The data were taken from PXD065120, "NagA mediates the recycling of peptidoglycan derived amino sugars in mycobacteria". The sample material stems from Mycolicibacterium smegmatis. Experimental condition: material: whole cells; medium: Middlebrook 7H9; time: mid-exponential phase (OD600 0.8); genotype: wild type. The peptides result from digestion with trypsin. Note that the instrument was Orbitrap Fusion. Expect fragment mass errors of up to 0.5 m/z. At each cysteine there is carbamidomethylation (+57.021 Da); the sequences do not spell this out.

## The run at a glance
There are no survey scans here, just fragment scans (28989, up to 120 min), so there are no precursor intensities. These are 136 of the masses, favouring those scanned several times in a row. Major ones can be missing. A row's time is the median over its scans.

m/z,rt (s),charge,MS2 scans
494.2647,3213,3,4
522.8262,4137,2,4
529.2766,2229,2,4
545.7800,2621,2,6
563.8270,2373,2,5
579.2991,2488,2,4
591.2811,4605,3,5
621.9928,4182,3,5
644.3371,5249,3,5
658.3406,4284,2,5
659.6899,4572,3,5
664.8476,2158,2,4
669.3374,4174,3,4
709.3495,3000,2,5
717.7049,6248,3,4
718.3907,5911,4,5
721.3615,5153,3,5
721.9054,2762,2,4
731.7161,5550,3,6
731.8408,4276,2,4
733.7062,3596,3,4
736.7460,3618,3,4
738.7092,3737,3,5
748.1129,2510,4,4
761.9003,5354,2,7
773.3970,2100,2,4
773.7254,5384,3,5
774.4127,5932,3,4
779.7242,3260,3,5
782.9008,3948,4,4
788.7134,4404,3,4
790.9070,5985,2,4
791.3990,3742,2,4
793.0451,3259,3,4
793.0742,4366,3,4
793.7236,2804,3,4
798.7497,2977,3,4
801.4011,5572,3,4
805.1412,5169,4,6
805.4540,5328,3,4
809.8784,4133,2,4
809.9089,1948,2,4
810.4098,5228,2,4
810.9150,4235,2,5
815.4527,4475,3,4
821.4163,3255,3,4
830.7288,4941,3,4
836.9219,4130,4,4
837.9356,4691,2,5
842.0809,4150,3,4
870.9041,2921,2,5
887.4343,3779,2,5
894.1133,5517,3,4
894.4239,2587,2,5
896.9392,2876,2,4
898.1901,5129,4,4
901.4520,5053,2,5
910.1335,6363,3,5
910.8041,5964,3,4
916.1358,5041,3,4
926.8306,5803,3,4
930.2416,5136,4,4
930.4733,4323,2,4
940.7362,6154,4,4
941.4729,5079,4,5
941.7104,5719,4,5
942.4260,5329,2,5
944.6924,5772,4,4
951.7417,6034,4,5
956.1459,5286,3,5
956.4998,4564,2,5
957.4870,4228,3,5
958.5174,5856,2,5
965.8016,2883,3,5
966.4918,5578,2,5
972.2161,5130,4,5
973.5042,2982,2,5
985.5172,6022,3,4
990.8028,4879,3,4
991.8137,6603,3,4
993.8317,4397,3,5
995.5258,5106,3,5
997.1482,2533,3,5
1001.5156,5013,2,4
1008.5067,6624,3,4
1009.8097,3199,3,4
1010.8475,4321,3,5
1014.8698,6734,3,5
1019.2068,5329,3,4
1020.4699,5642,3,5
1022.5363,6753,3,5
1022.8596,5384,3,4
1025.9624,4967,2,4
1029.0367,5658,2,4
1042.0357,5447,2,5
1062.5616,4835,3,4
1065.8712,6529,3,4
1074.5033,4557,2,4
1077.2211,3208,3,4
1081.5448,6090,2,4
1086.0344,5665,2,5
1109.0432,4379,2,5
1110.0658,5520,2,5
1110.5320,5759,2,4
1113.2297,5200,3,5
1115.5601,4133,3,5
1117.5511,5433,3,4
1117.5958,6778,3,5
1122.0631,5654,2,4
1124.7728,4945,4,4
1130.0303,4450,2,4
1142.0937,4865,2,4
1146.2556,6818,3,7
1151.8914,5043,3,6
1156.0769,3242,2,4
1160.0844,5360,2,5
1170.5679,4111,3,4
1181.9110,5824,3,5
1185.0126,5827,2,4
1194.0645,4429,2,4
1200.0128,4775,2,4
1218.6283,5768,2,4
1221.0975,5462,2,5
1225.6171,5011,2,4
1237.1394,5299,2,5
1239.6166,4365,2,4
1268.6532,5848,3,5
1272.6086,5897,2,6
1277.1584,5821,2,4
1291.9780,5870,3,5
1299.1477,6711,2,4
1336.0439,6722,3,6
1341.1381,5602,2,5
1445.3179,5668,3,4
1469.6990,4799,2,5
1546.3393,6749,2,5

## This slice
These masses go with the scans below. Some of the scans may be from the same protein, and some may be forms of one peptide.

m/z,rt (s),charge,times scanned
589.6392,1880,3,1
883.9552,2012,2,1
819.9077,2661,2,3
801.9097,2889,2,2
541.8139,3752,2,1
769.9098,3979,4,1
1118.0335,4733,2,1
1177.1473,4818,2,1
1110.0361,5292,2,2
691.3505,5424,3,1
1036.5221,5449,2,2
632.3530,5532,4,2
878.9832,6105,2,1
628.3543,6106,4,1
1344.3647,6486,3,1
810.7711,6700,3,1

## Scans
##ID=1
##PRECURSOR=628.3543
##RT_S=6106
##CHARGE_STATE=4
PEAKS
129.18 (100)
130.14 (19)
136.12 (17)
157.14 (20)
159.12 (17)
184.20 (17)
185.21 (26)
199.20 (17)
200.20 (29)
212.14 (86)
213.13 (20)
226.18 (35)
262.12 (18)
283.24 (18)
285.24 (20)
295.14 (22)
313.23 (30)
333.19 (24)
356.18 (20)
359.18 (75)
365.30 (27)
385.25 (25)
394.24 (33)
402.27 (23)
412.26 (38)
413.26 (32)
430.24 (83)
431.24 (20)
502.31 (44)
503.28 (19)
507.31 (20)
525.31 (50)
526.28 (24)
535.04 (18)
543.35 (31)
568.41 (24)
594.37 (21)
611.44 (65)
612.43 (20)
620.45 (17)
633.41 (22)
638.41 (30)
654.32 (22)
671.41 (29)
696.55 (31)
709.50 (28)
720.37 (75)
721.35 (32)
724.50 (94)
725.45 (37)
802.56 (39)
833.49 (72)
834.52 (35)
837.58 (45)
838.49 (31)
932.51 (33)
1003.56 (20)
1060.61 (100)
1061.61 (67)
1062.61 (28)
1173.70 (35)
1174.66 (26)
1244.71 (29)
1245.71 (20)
Interpreted peaks:
mz,ion
129.18,y1-H2O
200.20,b2
365.30,y3
502.31,y4
503.28,y4 isotope
535.04,y15+++
594.37,b7-NH3
611.44,b7
612.43,b7 isotope
633.41,y5
696.55,y13++
720.37,y6
721.35,y6 isotope
724.50,b8
725.45,b8 isotope
833.49,y7
834.52,y7 isotope
837.58,b9 or y16++
932.51,y8
1003.56,y9
1060.61,y10
1061.61,y10 isotope
1173.70,y11
1174.66,y11 isotope
1244.71,y12
1245.71,y12 isotope
Possible sequences:
- AKPGASVLIAPNFAIGAVLSMHFAK	99%
Protein: 4-hydroxy-tetrahydrodipicolinate reductase (dapB, A0QVR3)

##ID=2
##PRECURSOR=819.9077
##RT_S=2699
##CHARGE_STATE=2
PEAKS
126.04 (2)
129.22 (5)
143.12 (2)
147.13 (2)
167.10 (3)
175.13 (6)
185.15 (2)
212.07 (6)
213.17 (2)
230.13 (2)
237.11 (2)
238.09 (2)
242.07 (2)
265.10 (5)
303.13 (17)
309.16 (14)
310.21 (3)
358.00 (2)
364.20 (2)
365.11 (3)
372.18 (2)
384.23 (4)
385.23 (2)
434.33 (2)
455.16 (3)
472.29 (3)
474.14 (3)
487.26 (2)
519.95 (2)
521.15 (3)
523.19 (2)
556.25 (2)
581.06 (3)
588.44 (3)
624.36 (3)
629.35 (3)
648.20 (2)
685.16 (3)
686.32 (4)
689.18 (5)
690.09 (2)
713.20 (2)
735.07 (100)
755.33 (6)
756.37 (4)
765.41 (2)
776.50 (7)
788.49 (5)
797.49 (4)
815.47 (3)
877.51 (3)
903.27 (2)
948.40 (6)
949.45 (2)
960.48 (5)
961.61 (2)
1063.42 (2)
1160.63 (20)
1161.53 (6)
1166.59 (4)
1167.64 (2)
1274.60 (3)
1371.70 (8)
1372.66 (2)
Interpreted peaks:
mz,ion
143.12,a2
175.13,y1
303.13,y3
365.11,b4
588.44,y6
686.32,y14++
689.18,y7
690.09,y7 isotope
735.07,y15++
776.50,y8
877.51,y9
948.40,y10
949.45,y10 isotope
1063.42,y11
1160.63,y12
1161.53,y12 isotope
1274.60,y13
1371.70,y14
1372.66,y14 isotope
Possible sequences:
- GLPPNPDATSTGLDGAR	99%
Protein: 4-hydroxy-tetrahydrodipicolinate reductase (dapB, A0QVR3)

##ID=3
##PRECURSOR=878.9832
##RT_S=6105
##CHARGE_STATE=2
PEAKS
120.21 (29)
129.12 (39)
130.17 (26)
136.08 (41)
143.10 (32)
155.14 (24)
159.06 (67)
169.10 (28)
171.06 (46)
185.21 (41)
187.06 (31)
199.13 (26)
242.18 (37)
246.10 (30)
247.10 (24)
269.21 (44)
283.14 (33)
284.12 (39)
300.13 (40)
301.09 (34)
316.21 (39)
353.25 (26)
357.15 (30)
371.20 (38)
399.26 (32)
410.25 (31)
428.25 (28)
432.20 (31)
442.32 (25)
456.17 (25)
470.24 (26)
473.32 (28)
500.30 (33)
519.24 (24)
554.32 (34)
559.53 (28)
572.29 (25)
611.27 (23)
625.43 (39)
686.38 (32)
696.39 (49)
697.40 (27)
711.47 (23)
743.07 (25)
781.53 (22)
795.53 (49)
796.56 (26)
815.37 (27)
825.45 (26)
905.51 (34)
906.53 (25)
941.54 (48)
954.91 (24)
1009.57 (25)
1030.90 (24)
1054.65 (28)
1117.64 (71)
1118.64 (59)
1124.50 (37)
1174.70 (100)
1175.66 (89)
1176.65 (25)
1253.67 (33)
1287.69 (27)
Interpreted peaks:
mz,ion
136.08,immonium Y
143.10,a2
171.06,b2
246.10,y2
284.12,b3
371.20,a4
399.26,b4
442.32,a5
456.17,y4-NH3
470.24,b5
473.32,y4
554.32,y5-H2O
559.53,y10++
572.29,y5
905.51,y8
906.53,y8 isotope
1117.64,y10
1118.64,y10 isotope
1174.70,y11
1175.66,y11 isotope
1287.69,y12
Possible sequences:
- AVLDALGPDGYLVNIAR	99%
Protein: D-isomer specific 2-hydroxyacid dehydrogenase (MSMEG_6126, A0R5A8)

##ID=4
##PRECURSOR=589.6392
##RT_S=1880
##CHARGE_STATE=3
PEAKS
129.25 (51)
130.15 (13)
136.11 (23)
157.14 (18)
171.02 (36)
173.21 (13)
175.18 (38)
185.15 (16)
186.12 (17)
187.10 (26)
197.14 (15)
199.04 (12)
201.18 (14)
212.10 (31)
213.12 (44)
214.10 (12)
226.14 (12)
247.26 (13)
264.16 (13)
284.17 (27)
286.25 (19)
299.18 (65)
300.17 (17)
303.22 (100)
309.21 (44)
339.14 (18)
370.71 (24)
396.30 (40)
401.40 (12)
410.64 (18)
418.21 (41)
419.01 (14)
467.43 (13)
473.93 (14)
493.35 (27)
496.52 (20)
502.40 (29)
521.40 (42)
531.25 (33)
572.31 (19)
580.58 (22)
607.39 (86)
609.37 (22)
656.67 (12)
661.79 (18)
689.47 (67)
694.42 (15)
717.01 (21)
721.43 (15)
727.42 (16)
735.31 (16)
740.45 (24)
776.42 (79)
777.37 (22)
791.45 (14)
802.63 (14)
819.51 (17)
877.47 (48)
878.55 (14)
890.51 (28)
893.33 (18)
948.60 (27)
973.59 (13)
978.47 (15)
Relative to scan 2, this peptide measures about 128.09 Da heavier. Recurring here: scan 2's y1, y3, y7, y8, y9 and y10. Moved by the same mass: scan 2's b4 to 493.35 (b5 here).
Interpreted peaks:
mz,ion
157.14,y1-H2O
175.18,y1
186.12,b2
247.26,b5++
299.18,b3
303.22,y3
396.30,b4
418.21,y4
419.01,y4 isotope
493.35,b5
496.52,b10++
531.25,y5
607.39,b6
689.47,y7
776.42,y8
777.37,y8 isotope
791.45,y16++ or a8
819.51,b8
877.47,y9
878.55,y9 isotope
890.51,b9
948.60,y10
973.59,b10-H2O
Possible sequences:
- KGLPPNPDATSTGLDGAR	99%
Protein: 4-hydroxy-tetrahydrodipicolinate reductase (dapB, A0QVR3)

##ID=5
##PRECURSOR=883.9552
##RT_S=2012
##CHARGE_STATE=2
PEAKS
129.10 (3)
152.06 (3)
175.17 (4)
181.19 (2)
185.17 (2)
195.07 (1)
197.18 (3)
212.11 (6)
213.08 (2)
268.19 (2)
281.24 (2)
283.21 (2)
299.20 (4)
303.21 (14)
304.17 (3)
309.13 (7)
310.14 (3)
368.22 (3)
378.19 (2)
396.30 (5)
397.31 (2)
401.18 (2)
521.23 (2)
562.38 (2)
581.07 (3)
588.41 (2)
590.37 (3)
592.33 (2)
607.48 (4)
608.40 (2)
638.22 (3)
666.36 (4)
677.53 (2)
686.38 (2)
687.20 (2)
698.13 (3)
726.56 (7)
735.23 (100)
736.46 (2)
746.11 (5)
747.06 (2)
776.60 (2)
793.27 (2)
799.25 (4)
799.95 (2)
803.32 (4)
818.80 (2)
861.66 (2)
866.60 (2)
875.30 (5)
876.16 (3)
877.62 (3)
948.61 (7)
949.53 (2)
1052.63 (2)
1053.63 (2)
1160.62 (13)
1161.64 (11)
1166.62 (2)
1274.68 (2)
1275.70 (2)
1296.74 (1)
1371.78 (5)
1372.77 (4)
The same neutral mass as scan 4, in a different charge state, but 2 min later. The peaks in common include scan 4's b3, b4, b6, y1, y3, y8, y9 and y10.
Interpreted peaks:
mz,ion
175.17,y1
281.24,b3-H2O
299.20,b3
303.21,y3
368.22,a4
378.19,b4-H2O
396.30,b4
401.18,y4-NH3
581.07,y12++
588.41,y6
590.37,b6-NH3
607.48,b6
608.40,b6 isotope
735.23,y15++
776.60,y8
877.62,y9
948.61,y10
949.53,y10 isotope
1160.62,y12
1274.68,y13
1275.70,y13 isotope
1371.78,y14
1372.77,y14 isotope
Possible sequences:
- KGLPPNPDATSTGLDGAR	99%
Protein: 4-hydroxy-tetrahydrodipicolinate reductase (dapB, A0QVR3)

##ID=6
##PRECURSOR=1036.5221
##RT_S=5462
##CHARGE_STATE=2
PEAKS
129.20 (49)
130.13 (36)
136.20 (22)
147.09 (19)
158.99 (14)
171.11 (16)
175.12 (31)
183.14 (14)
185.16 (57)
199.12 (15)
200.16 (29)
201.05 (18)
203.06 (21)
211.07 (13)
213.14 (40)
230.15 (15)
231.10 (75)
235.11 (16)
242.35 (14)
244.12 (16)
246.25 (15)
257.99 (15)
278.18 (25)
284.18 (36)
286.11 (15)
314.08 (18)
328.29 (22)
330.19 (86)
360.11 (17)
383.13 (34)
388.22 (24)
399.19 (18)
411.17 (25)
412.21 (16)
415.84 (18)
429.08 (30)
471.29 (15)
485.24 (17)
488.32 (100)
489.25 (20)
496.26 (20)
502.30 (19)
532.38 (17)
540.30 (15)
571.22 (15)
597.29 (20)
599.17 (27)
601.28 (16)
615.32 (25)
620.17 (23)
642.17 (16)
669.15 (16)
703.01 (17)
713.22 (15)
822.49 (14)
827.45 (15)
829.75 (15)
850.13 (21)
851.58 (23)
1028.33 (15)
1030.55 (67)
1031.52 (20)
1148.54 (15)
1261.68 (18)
Interpreted peaks:
mz,ion
129.20,y1-H2O
147.09,y1
203.06,a2
213.14,b2-H2O
231.10,b2
330.19,b3
411.17,b4-H2O
471.29,y4-H2O
489.25,y4
620.17,y5
822.49,y14++
1030.55,y9
1031.52,y9 isotope
Possible sequences:
- TEVVIDFTHPDVVMDNLK	90%
Protein: 4-hydroxy-tetrahydrodipicolinate reductase (dapB, A0QVR3)

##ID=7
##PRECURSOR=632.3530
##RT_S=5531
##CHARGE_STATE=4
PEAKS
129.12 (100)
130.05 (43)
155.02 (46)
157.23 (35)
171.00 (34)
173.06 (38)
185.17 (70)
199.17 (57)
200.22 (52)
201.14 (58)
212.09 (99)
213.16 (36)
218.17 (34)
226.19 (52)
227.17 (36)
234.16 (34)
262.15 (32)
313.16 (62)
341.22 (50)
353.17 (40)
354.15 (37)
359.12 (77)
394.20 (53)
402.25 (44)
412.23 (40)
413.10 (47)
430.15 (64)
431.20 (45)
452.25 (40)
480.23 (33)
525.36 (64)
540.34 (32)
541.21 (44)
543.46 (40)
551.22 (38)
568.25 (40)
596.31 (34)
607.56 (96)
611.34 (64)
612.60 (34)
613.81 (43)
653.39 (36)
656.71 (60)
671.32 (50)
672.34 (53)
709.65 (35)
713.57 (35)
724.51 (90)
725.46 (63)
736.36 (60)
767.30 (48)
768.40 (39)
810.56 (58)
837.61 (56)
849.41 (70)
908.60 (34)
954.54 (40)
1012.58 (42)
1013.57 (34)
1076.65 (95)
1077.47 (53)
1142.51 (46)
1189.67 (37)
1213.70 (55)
Relative to scan 1, this peptide measures about 15.99 Da heavier. Shared peaks include that scan's b7 and b8. Moved by the same mass: that scan's y6 to 736.36, y7 to 849.41, y10 to 1076.65, y11 to 1189.67.
Interpreted peaks:
mz,ion
218.17,y2
611.34,b7
724.51,b8
736.36,y6
837.61,b9
849.41,y7
908.60,b10
1076.65,y10
1077.47,y10 isotope
1189.67,y11
Possible sequences:
- AKPGASVLIAPNFAIGAVLSM[Oxidation]HFAK	99%
Protein: 4-hydroxy-tetrahydrodipicolinate reductase (dapB, A0QVR3)

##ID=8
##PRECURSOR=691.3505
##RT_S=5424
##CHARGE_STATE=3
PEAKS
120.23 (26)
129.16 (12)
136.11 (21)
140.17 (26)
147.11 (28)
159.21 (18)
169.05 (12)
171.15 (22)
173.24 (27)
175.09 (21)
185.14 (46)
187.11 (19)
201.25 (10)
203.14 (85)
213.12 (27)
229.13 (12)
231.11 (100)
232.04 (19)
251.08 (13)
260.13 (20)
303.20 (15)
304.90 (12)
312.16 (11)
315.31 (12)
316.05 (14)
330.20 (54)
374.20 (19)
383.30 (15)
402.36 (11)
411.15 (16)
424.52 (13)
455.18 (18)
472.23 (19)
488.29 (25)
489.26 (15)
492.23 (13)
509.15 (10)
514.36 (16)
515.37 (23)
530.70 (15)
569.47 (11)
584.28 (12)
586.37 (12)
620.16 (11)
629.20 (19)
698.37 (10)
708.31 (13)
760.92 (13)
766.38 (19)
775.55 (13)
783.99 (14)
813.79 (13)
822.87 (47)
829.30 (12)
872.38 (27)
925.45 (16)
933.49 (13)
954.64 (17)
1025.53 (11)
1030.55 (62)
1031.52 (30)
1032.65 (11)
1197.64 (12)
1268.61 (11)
Same neutral mass as scan 6, at another charge. Shared peaks include scan 6's b2, b3, y1, y4, y9 and y14++.
Interpreted peaks:
mz,ion
120.23,immonium F
147.11,y1
203.14,a2
213.12,b2-H2O
231.11,b2
260.13,y2
312.16,b3-H2O
330.20,b3
374.20,y3
411.15,b4-H2O
472.23,y4-NH3
489.26,y4
514.36,a5
584.28,y10++
708.31,y12++
822.87,y14++
933.49,y8
954.64,b17-H2O++
1030.55,y9
1031.52,y9 isotope
1268.61,y11
Possible sequences:
- TEVVIDFTHPDVVMDNLK	99%
Protein: 4-hydroxy-tetrahydrodipicolinate reductase (dapB, A0QVR3)

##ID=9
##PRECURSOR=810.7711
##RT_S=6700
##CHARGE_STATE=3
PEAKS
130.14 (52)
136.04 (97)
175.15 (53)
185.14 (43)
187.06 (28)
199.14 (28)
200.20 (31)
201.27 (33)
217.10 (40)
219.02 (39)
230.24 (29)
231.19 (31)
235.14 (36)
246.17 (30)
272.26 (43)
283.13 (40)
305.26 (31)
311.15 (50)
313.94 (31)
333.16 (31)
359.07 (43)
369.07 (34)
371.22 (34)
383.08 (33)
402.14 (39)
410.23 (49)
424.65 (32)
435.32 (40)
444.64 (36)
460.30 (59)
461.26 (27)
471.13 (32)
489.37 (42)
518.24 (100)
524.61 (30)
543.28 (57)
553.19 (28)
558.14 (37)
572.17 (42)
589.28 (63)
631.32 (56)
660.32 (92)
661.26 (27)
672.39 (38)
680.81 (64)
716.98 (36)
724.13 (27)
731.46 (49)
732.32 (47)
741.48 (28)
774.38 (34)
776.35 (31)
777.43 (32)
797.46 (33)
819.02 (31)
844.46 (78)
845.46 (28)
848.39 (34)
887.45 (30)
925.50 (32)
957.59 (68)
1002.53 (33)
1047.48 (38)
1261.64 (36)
Interpreted peaks:
mz,ion
136.04,immonium Y
175.15,y1
235.14,a2
333.16,y3
461.26,y5
518.24,y6
589.28,y7
631.32,b13++
660.32,y8
661.26,y8 isotope
680.81,b14++
731.46,y9
777.43,b8
844.46,y10
845.46,y10 isotope
848.39,b9
957.59,y11
1047.48,b11
1261.64,b13
Possible sequences:
- YVGSAADLAAQVDVLIIAAAGGAGTR	99%
Protein: D-isomer specific 2-hydroxyacid dehydrogenase (MSMEG_6126, A0R5A8)

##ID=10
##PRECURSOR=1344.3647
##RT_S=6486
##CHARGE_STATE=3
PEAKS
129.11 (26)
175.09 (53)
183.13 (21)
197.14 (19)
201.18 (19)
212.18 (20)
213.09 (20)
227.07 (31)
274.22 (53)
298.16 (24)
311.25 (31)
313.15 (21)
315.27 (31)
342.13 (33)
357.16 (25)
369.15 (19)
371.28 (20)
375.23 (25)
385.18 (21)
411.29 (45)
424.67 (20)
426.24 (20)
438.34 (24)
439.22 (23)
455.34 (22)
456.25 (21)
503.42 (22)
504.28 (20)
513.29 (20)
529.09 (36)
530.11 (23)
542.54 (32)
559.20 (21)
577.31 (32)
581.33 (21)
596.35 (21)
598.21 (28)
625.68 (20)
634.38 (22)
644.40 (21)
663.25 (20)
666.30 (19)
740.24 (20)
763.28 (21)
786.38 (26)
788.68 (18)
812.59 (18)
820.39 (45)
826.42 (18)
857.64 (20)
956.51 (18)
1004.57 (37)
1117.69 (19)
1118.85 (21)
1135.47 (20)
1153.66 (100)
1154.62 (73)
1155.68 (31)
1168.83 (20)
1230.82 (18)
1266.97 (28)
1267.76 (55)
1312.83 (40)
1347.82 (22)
Interpreted peaks:
mz,ion
175.09,y1
313.15,b4
529.09,y10++
577.31,y11++
598.21,b7
763.28,y7
812.59,y23+++
820.39,y8
826.42,b9-H2O
1135.47,y11-H2O
1153.66,y11 or y22++
1266.97,y24++
Possible sequences:
- LAGAGLDVFTDEPNVPEALLGMENVVLLPHVGSATVETR	90%
Protein: D-isomer specific 2-hydroxyacid dehydrogenase (MSMEG_6126, A0R5A8)

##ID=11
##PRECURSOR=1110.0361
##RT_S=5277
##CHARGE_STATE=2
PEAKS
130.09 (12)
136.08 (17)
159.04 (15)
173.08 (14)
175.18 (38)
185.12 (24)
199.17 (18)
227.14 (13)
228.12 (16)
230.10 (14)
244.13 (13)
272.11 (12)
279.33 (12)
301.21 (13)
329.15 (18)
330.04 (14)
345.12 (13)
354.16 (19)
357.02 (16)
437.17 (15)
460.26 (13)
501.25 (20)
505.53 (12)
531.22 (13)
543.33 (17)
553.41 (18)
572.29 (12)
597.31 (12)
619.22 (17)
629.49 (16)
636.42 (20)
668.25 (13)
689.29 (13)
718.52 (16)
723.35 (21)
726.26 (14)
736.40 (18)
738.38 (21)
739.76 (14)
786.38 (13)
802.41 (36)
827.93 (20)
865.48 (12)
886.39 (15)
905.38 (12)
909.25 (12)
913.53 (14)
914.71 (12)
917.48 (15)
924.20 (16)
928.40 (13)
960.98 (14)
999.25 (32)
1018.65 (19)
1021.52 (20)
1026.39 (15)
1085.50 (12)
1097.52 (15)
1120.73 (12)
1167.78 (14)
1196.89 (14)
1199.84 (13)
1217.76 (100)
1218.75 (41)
Interpreted peaks:
mz,ion
136.08,immonium Y
175.18,y1
199.17,b2
437.17,y3
543.33,b5
736.40,y6
886.39,b8-NH3
1021.52,y9
1120.73,y10
1217.76,y11
1218.75,y11 isotope
Possible sequences:
- VVDDNMNDVPVGEVGEIVYR	90%
Protein: Long-chain-fatty-acid--CoA ligase FadD13 (MSMEI_0128, I7G2I8)

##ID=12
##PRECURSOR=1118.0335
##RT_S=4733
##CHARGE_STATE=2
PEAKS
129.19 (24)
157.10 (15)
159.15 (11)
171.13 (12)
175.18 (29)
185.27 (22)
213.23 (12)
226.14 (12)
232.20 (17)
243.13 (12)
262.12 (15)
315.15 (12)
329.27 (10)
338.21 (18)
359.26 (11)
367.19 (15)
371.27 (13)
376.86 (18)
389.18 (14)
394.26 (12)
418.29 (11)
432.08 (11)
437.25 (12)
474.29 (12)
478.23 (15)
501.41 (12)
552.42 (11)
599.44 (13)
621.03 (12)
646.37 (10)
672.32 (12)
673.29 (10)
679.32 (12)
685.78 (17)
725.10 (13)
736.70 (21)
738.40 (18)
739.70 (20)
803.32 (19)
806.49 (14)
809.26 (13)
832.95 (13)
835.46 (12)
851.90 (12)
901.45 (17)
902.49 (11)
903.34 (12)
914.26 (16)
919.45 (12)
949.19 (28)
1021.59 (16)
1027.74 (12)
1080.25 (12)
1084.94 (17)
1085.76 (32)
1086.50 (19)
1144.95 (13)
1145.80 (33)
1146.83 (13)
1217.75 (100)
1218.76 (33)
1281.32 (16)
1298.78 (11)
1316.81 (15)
Compared with scan 11, this peptide measures about 15.99 Da heavier. Shared peaks include that scan's y1, y3, y9 and y11.
Interpreted peaks:
mz,ion
157.10,y1-H2O
171.13,a2
175.18,y1
338.21,y2
437.25,y3
672.32,b6-H2O
679.32,y5
835.46,y7
901.45,b8-H2O
902.49,b8-H2O isotope
919.45,b8
1021.59,y9
1217.75,y11
1218.76,y11 isotope
1298.78,y12-H2O
1316.81,y12
Possible sequences:
- VVDDNM[Oxidation]NDVPVGEVGEIVYR	90%
Protein: Long-chain-fatty-acid--CoA ligase FadD13 (MSMEI_0128, I7G2I8)

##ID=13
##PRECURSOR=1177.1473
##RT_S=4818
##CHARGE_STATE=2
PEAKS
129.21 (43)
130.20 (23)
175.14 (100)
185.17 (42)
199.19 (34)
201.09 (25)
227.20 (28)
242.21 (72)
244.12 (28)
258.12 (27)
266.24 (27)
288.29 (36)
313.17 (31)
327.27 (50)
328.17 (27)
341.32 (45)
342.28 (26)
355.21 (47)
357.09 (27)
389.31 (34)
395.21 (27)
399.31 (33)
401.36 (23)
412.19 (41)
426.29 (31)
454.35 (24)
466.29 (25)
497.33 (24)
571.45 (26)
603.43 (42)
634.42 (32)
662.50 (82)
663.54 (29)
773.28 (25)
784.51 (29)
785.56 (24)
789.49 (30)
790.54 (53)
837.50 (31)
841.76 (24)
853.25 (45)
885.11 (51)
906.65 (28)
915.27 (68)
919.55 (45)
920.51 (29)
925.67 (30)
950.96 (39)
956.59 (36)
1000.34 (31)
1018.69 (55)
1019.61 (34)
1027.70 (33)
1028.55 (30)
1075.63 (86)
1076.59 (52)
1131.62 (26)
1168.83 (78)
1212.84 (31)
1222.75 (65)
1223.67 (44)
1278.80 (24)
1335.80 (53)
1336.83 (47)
Interpreted peaks:
mz,ion
175.14,y1
185.17,b2
242.21,b3
288.29,y2
327.27,a4
355.21,b4
389.31,y3
454.35,b5
497.33,a6
603.43,y5
634.42,a7
662.50,b7
663.54,b7 isotope
789.49,y7
790.54,b8
915.27,y16++
919.55,b9
920.51,b9 isotope
1000.34,y18++
1018.69,y9 or b10
1075.63,y10
1076.59,y10 isotope
1131.62,b11
1222.75,y11
1223.67,y11 isotope
1278.80,b12
1335.80,y12
1336.83,y12 isotope
Possible sequences:
- LAGLVAHQEVLFGTQGETLTIR	99%
Protein: 4-hydroxy-tetrahydrodipicolinate reductase (dapB, A0QVR3)

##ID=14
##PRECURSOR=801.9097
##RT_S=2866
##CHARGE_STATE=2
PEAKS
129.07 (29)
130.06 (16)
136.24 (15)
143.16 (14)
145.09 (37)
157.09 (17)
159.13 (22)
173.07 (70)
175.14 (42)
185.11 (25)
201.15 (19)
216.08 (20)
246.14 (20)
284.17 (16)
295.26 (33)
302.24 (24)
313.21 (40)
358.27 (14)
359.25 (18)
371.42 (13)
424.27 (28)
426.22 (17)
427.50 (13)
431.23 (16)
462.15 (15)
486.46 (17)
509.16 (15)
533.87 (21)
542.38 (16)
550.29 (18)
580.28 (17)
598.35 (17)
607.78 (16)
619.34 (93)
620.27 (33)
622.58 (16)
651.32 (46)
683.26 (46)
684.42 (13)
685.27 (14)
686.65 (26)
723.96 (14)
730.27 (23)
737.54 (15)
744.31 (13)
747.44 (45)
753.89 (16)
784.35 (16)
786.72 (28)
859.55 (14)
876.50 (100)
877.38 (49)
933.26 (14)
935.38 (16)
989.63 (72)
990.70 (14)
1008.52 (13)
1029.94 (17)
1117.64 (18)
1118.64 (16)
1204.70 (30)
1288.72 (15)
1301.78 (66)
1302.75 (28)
Interpreted peaks:
mz,ion
136.24,immonium Y
145.09,a2
157.09,y1-H2O
173.07,b2
175.14,y1
246.14,y2
284.17,b3-H2O
302.24,b3
359.25,y3
619.34,y5
620.27,y5 isotope
651.32,y11++
747.44,y6
876.50,y7
877.38,y7 isotope
989.63,y8
990.70,y8 isotope
1117.64,y9
1204.70,y10
1301.78,y11
1302.75,y11 isotope
Possible sequences:
- TAEPSQIEQPYLAR	99%
Protein: Long-chain-fatty-acid--CoA ligase FadD13 (MSMEI_0128, I7G2I8)

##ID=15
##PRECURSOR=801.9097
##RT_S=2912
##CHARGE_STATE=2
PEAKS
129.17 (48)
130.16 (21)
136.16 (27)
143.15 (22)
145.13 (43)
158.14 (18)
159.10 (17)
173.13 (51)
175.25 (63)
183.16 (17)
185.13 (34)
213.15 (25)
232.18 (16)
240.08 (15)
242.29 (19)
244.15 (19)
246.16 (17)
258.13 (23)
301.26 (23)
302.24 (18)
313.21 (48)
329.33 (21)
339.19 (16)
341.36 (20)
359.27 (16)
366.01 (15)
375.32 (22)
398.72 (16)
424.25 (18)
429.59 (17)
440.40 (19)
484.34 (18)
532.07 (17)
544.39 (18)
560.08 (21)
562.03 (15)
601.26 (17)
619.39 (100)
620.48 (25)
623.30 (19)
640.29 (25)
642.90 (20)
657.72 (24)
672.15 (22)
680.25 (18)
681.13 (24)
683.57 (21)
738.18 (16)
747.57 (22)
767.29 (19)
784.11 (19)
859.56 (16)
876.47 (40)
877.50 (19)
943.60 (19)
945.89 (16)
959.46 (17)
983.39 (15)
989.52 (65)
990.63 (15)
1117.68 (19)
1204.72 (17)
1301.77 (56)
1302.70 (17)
The same precursor as scan 14. Recurring here: scan 14's y3, y5, y6, y7, y8, y9, y10 and y11.
Interpreted peaks:
mz,ion
136.16,immonium Y
145.13,a2
158.14,y1-NH3
173.13,b2
175.25,y1
246.16,y2
341.36,y3-H2O
359.27,y3
619.39,y5
620.48,y5 isotope
747.57,y6
876.47,y7
877.50,y7 isotope
989.52,y8
990.63,y8 isotope
1117.68,y9
1204.72,y10
1301.77,y11
1302.70,y11 isotope
Possible sequences:
- TAEPSQIEQPYLAR	99%
Protein: Long-chain-fatty-acid--CoA ligase FadD13 (MSMEI_0128, I7G2I8)

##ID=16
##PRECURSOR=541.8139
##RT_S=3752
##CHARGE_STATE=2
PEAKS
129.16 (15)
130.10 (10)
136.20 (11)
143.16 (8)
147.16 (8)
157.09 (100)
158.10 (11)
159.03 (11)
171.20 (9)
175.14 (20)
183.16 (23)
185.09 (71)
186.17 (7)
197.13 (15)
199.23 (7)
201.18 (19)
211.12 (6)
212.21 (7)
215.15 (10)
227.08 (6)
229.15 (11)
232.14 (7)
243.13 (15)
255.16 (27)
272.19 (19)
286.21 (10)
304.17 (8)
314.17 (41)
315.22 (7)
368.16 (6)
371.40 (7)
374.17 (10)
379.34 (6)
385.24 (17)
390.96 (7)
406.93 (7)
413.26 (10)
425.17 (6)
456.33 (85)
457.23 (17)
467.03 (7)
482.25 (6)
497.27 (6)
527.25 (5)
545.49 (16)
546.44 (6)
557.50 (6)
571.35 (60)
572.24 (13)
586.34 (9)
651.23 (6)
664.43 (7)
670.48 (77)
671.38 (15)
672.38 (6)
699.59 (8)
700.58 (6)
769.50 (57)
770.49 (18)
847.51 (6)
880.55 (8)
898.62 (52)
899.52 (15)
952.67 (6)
Interpreted peaks:
mz,ion
157.09,a2 or y1-H2O
175.14,y1
185.09,b2
255.16,y2-NH3
272.19,y2
286.21,a3
314.17,b3
368.16,y3-NH3
385.24,y3 or a4
413.26,b4
456.33,y4
457.23,y4 isotope
571.35,y5
572.24,y5 isotope
670.48,y6
671.38,y6 isotope
769.50,y7
770.49,y7 isotope
880.55,y8-H2O or a9
898.62,y8
899.52,y8 isotope
Possible sequences:
- ALEVVDALPR	99%
Protein: Long-chain-fatty-acid--CoA ligase FadD13 (MSMEI_0128, I7G2I8)

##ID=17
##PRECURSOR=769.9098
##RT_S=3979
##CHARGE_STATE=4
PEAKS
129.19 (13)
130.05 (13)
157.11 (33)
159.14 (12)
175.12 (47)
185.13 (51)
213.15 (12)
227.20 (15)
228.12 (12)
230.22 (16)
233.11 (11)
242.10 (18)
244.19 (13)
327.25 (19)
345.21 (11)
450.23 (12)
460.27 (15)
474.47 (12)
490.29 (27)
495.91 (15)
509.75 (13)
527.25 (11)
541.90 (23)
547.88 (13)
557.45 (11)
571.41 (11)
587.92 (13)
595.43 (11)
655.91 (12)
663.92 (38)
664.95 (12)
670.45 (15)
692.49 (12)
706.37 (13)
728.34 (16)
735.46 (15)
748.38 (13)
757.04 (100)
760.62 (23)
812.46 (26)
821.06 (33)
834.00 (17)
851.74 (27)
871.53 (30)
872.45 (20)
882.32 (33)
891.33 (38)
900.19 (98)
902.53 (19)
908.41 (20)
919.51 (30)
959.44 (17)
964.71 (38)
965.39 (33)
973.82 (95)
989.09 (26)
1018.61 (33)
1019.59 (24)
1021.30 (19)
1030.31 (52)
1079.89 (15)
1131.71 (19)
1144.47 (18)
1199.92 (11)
Against scan 13, the neutral mass is about 723.33 Da heavier. Recurring here: that scan's b2, b3, b9, b11 and y1.
Interpreted peaks:
mz,ion
157.11,a2 or y1-H2O
175.12,y1
185.13,b2
242.10,b3
327.25,a4
460.27,b9++
490.29,y4
509.75,b10++
663.92,y11++
757.04,y13++
821.06,y14++
851.74,y22+++
871.53,y15++
900.19,y16++
902.53,b9-NH3
908.41,y24+++
919.51,b9
973.82,y17++
1018.61,b10
1019.59,b10 isotope
1030.31,y18++
1079.89,y19++
1131.71,b11
Possible sequences:
- LAGLVAHQEVLFGTQGETLTIRHDSLDR	99%
Protein: 4-hydroxy-tetrahydrodipicolinate reductase (dapB, A0QVR3)

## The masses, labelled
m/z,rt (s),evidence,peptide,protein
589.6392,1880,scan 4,KGLPPNPDATSTGLDGAR,dapB
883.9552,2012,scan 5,KGLPPNPDATSTGLDGAR,dapB
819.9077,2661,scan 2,GLPPNPDATSTGLDGAR,dapB
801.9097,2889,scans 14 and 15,TAEPSQIEQPYLAR,Long-chain-fatty-acid--CoA ligase FadD13 (I7G2I8)
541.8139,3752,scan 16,ALEVVDALPR,Long-chain-fatty-acid--CoA ligase FadD13 (I7G2I8)
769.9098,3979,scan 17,LAGLVAHQEVLFGTQGETLTIRHDSLDR,dapB
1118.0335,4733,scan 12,VVDDNM[Oxidation]NDVPVGEVGEIVYR,Long-chain-fatty-acid--CoA ligase FadD13 (I7G2I8)
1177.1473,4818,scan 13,LAGLVAHQEVLFGTQGETLTIR,dapB
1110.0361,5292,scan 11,VVDDNMNDVPVGEVGEIVYR,Long-chain-fatty-acid--CoA ligase FadD13 (I7G2I8)
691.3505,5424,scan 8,TEVVIDFTHPDVVMDNLK,dapB
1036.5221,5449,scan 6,TEVVIDFTHPDVVMDNLK,dapB
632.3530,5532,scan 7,AKPGASVLIAPNFAIGAVLSM[Oxidation]HFAK,dapB
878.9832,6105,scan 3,AVLDALGPDGYLVNIAR,D-isomer specific 2-hydroxyacid dehydrogenase (A0R5A8)
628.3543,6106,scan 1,AKPGASVLIAPNFAIGAVLSMHFAK,dapB
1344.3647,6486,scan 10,LAGAGLDVFTDEPNVPEALLGMENVVLLPHVGSATVETR,D-isomer specific 2-hydroxyacid dehydrogenase (A0R5A8)
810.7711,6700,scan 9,YVGSAADLAAQVDVLIIAAAGGAGTR,D-isomer specific 2-hydroxyacid dehydrogenase (A0R5A8)

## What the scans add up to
- Scans 1, 2, 4, 5, 6, 7, 8, 13 and 17: 6 peptides of 4-hydroxy-tetrahydrodipicolinate reductase (dapB, A0QVR3). These scans cover residues 46-63, 93-117, 156-173 and 187-214 of its 245 residues.
- Scans 3, 9 and 10: 3 peptides of D-isomer specific 2-hydroxyacid dehydrogenase (MSMEG_6126, A0R5A8). These scans cover residues 197-222, 228-244 and 262-300 of its 337 residues.
- Scans 11, 12, 14, 15 and 16: 3 peptides of Long-chain-fatty-acid--CoA ligase FadD13 (MSMEI_0128, I7G2I8). These scans cover residues 11-24, 368-387 and 509-518 of its 553 residues.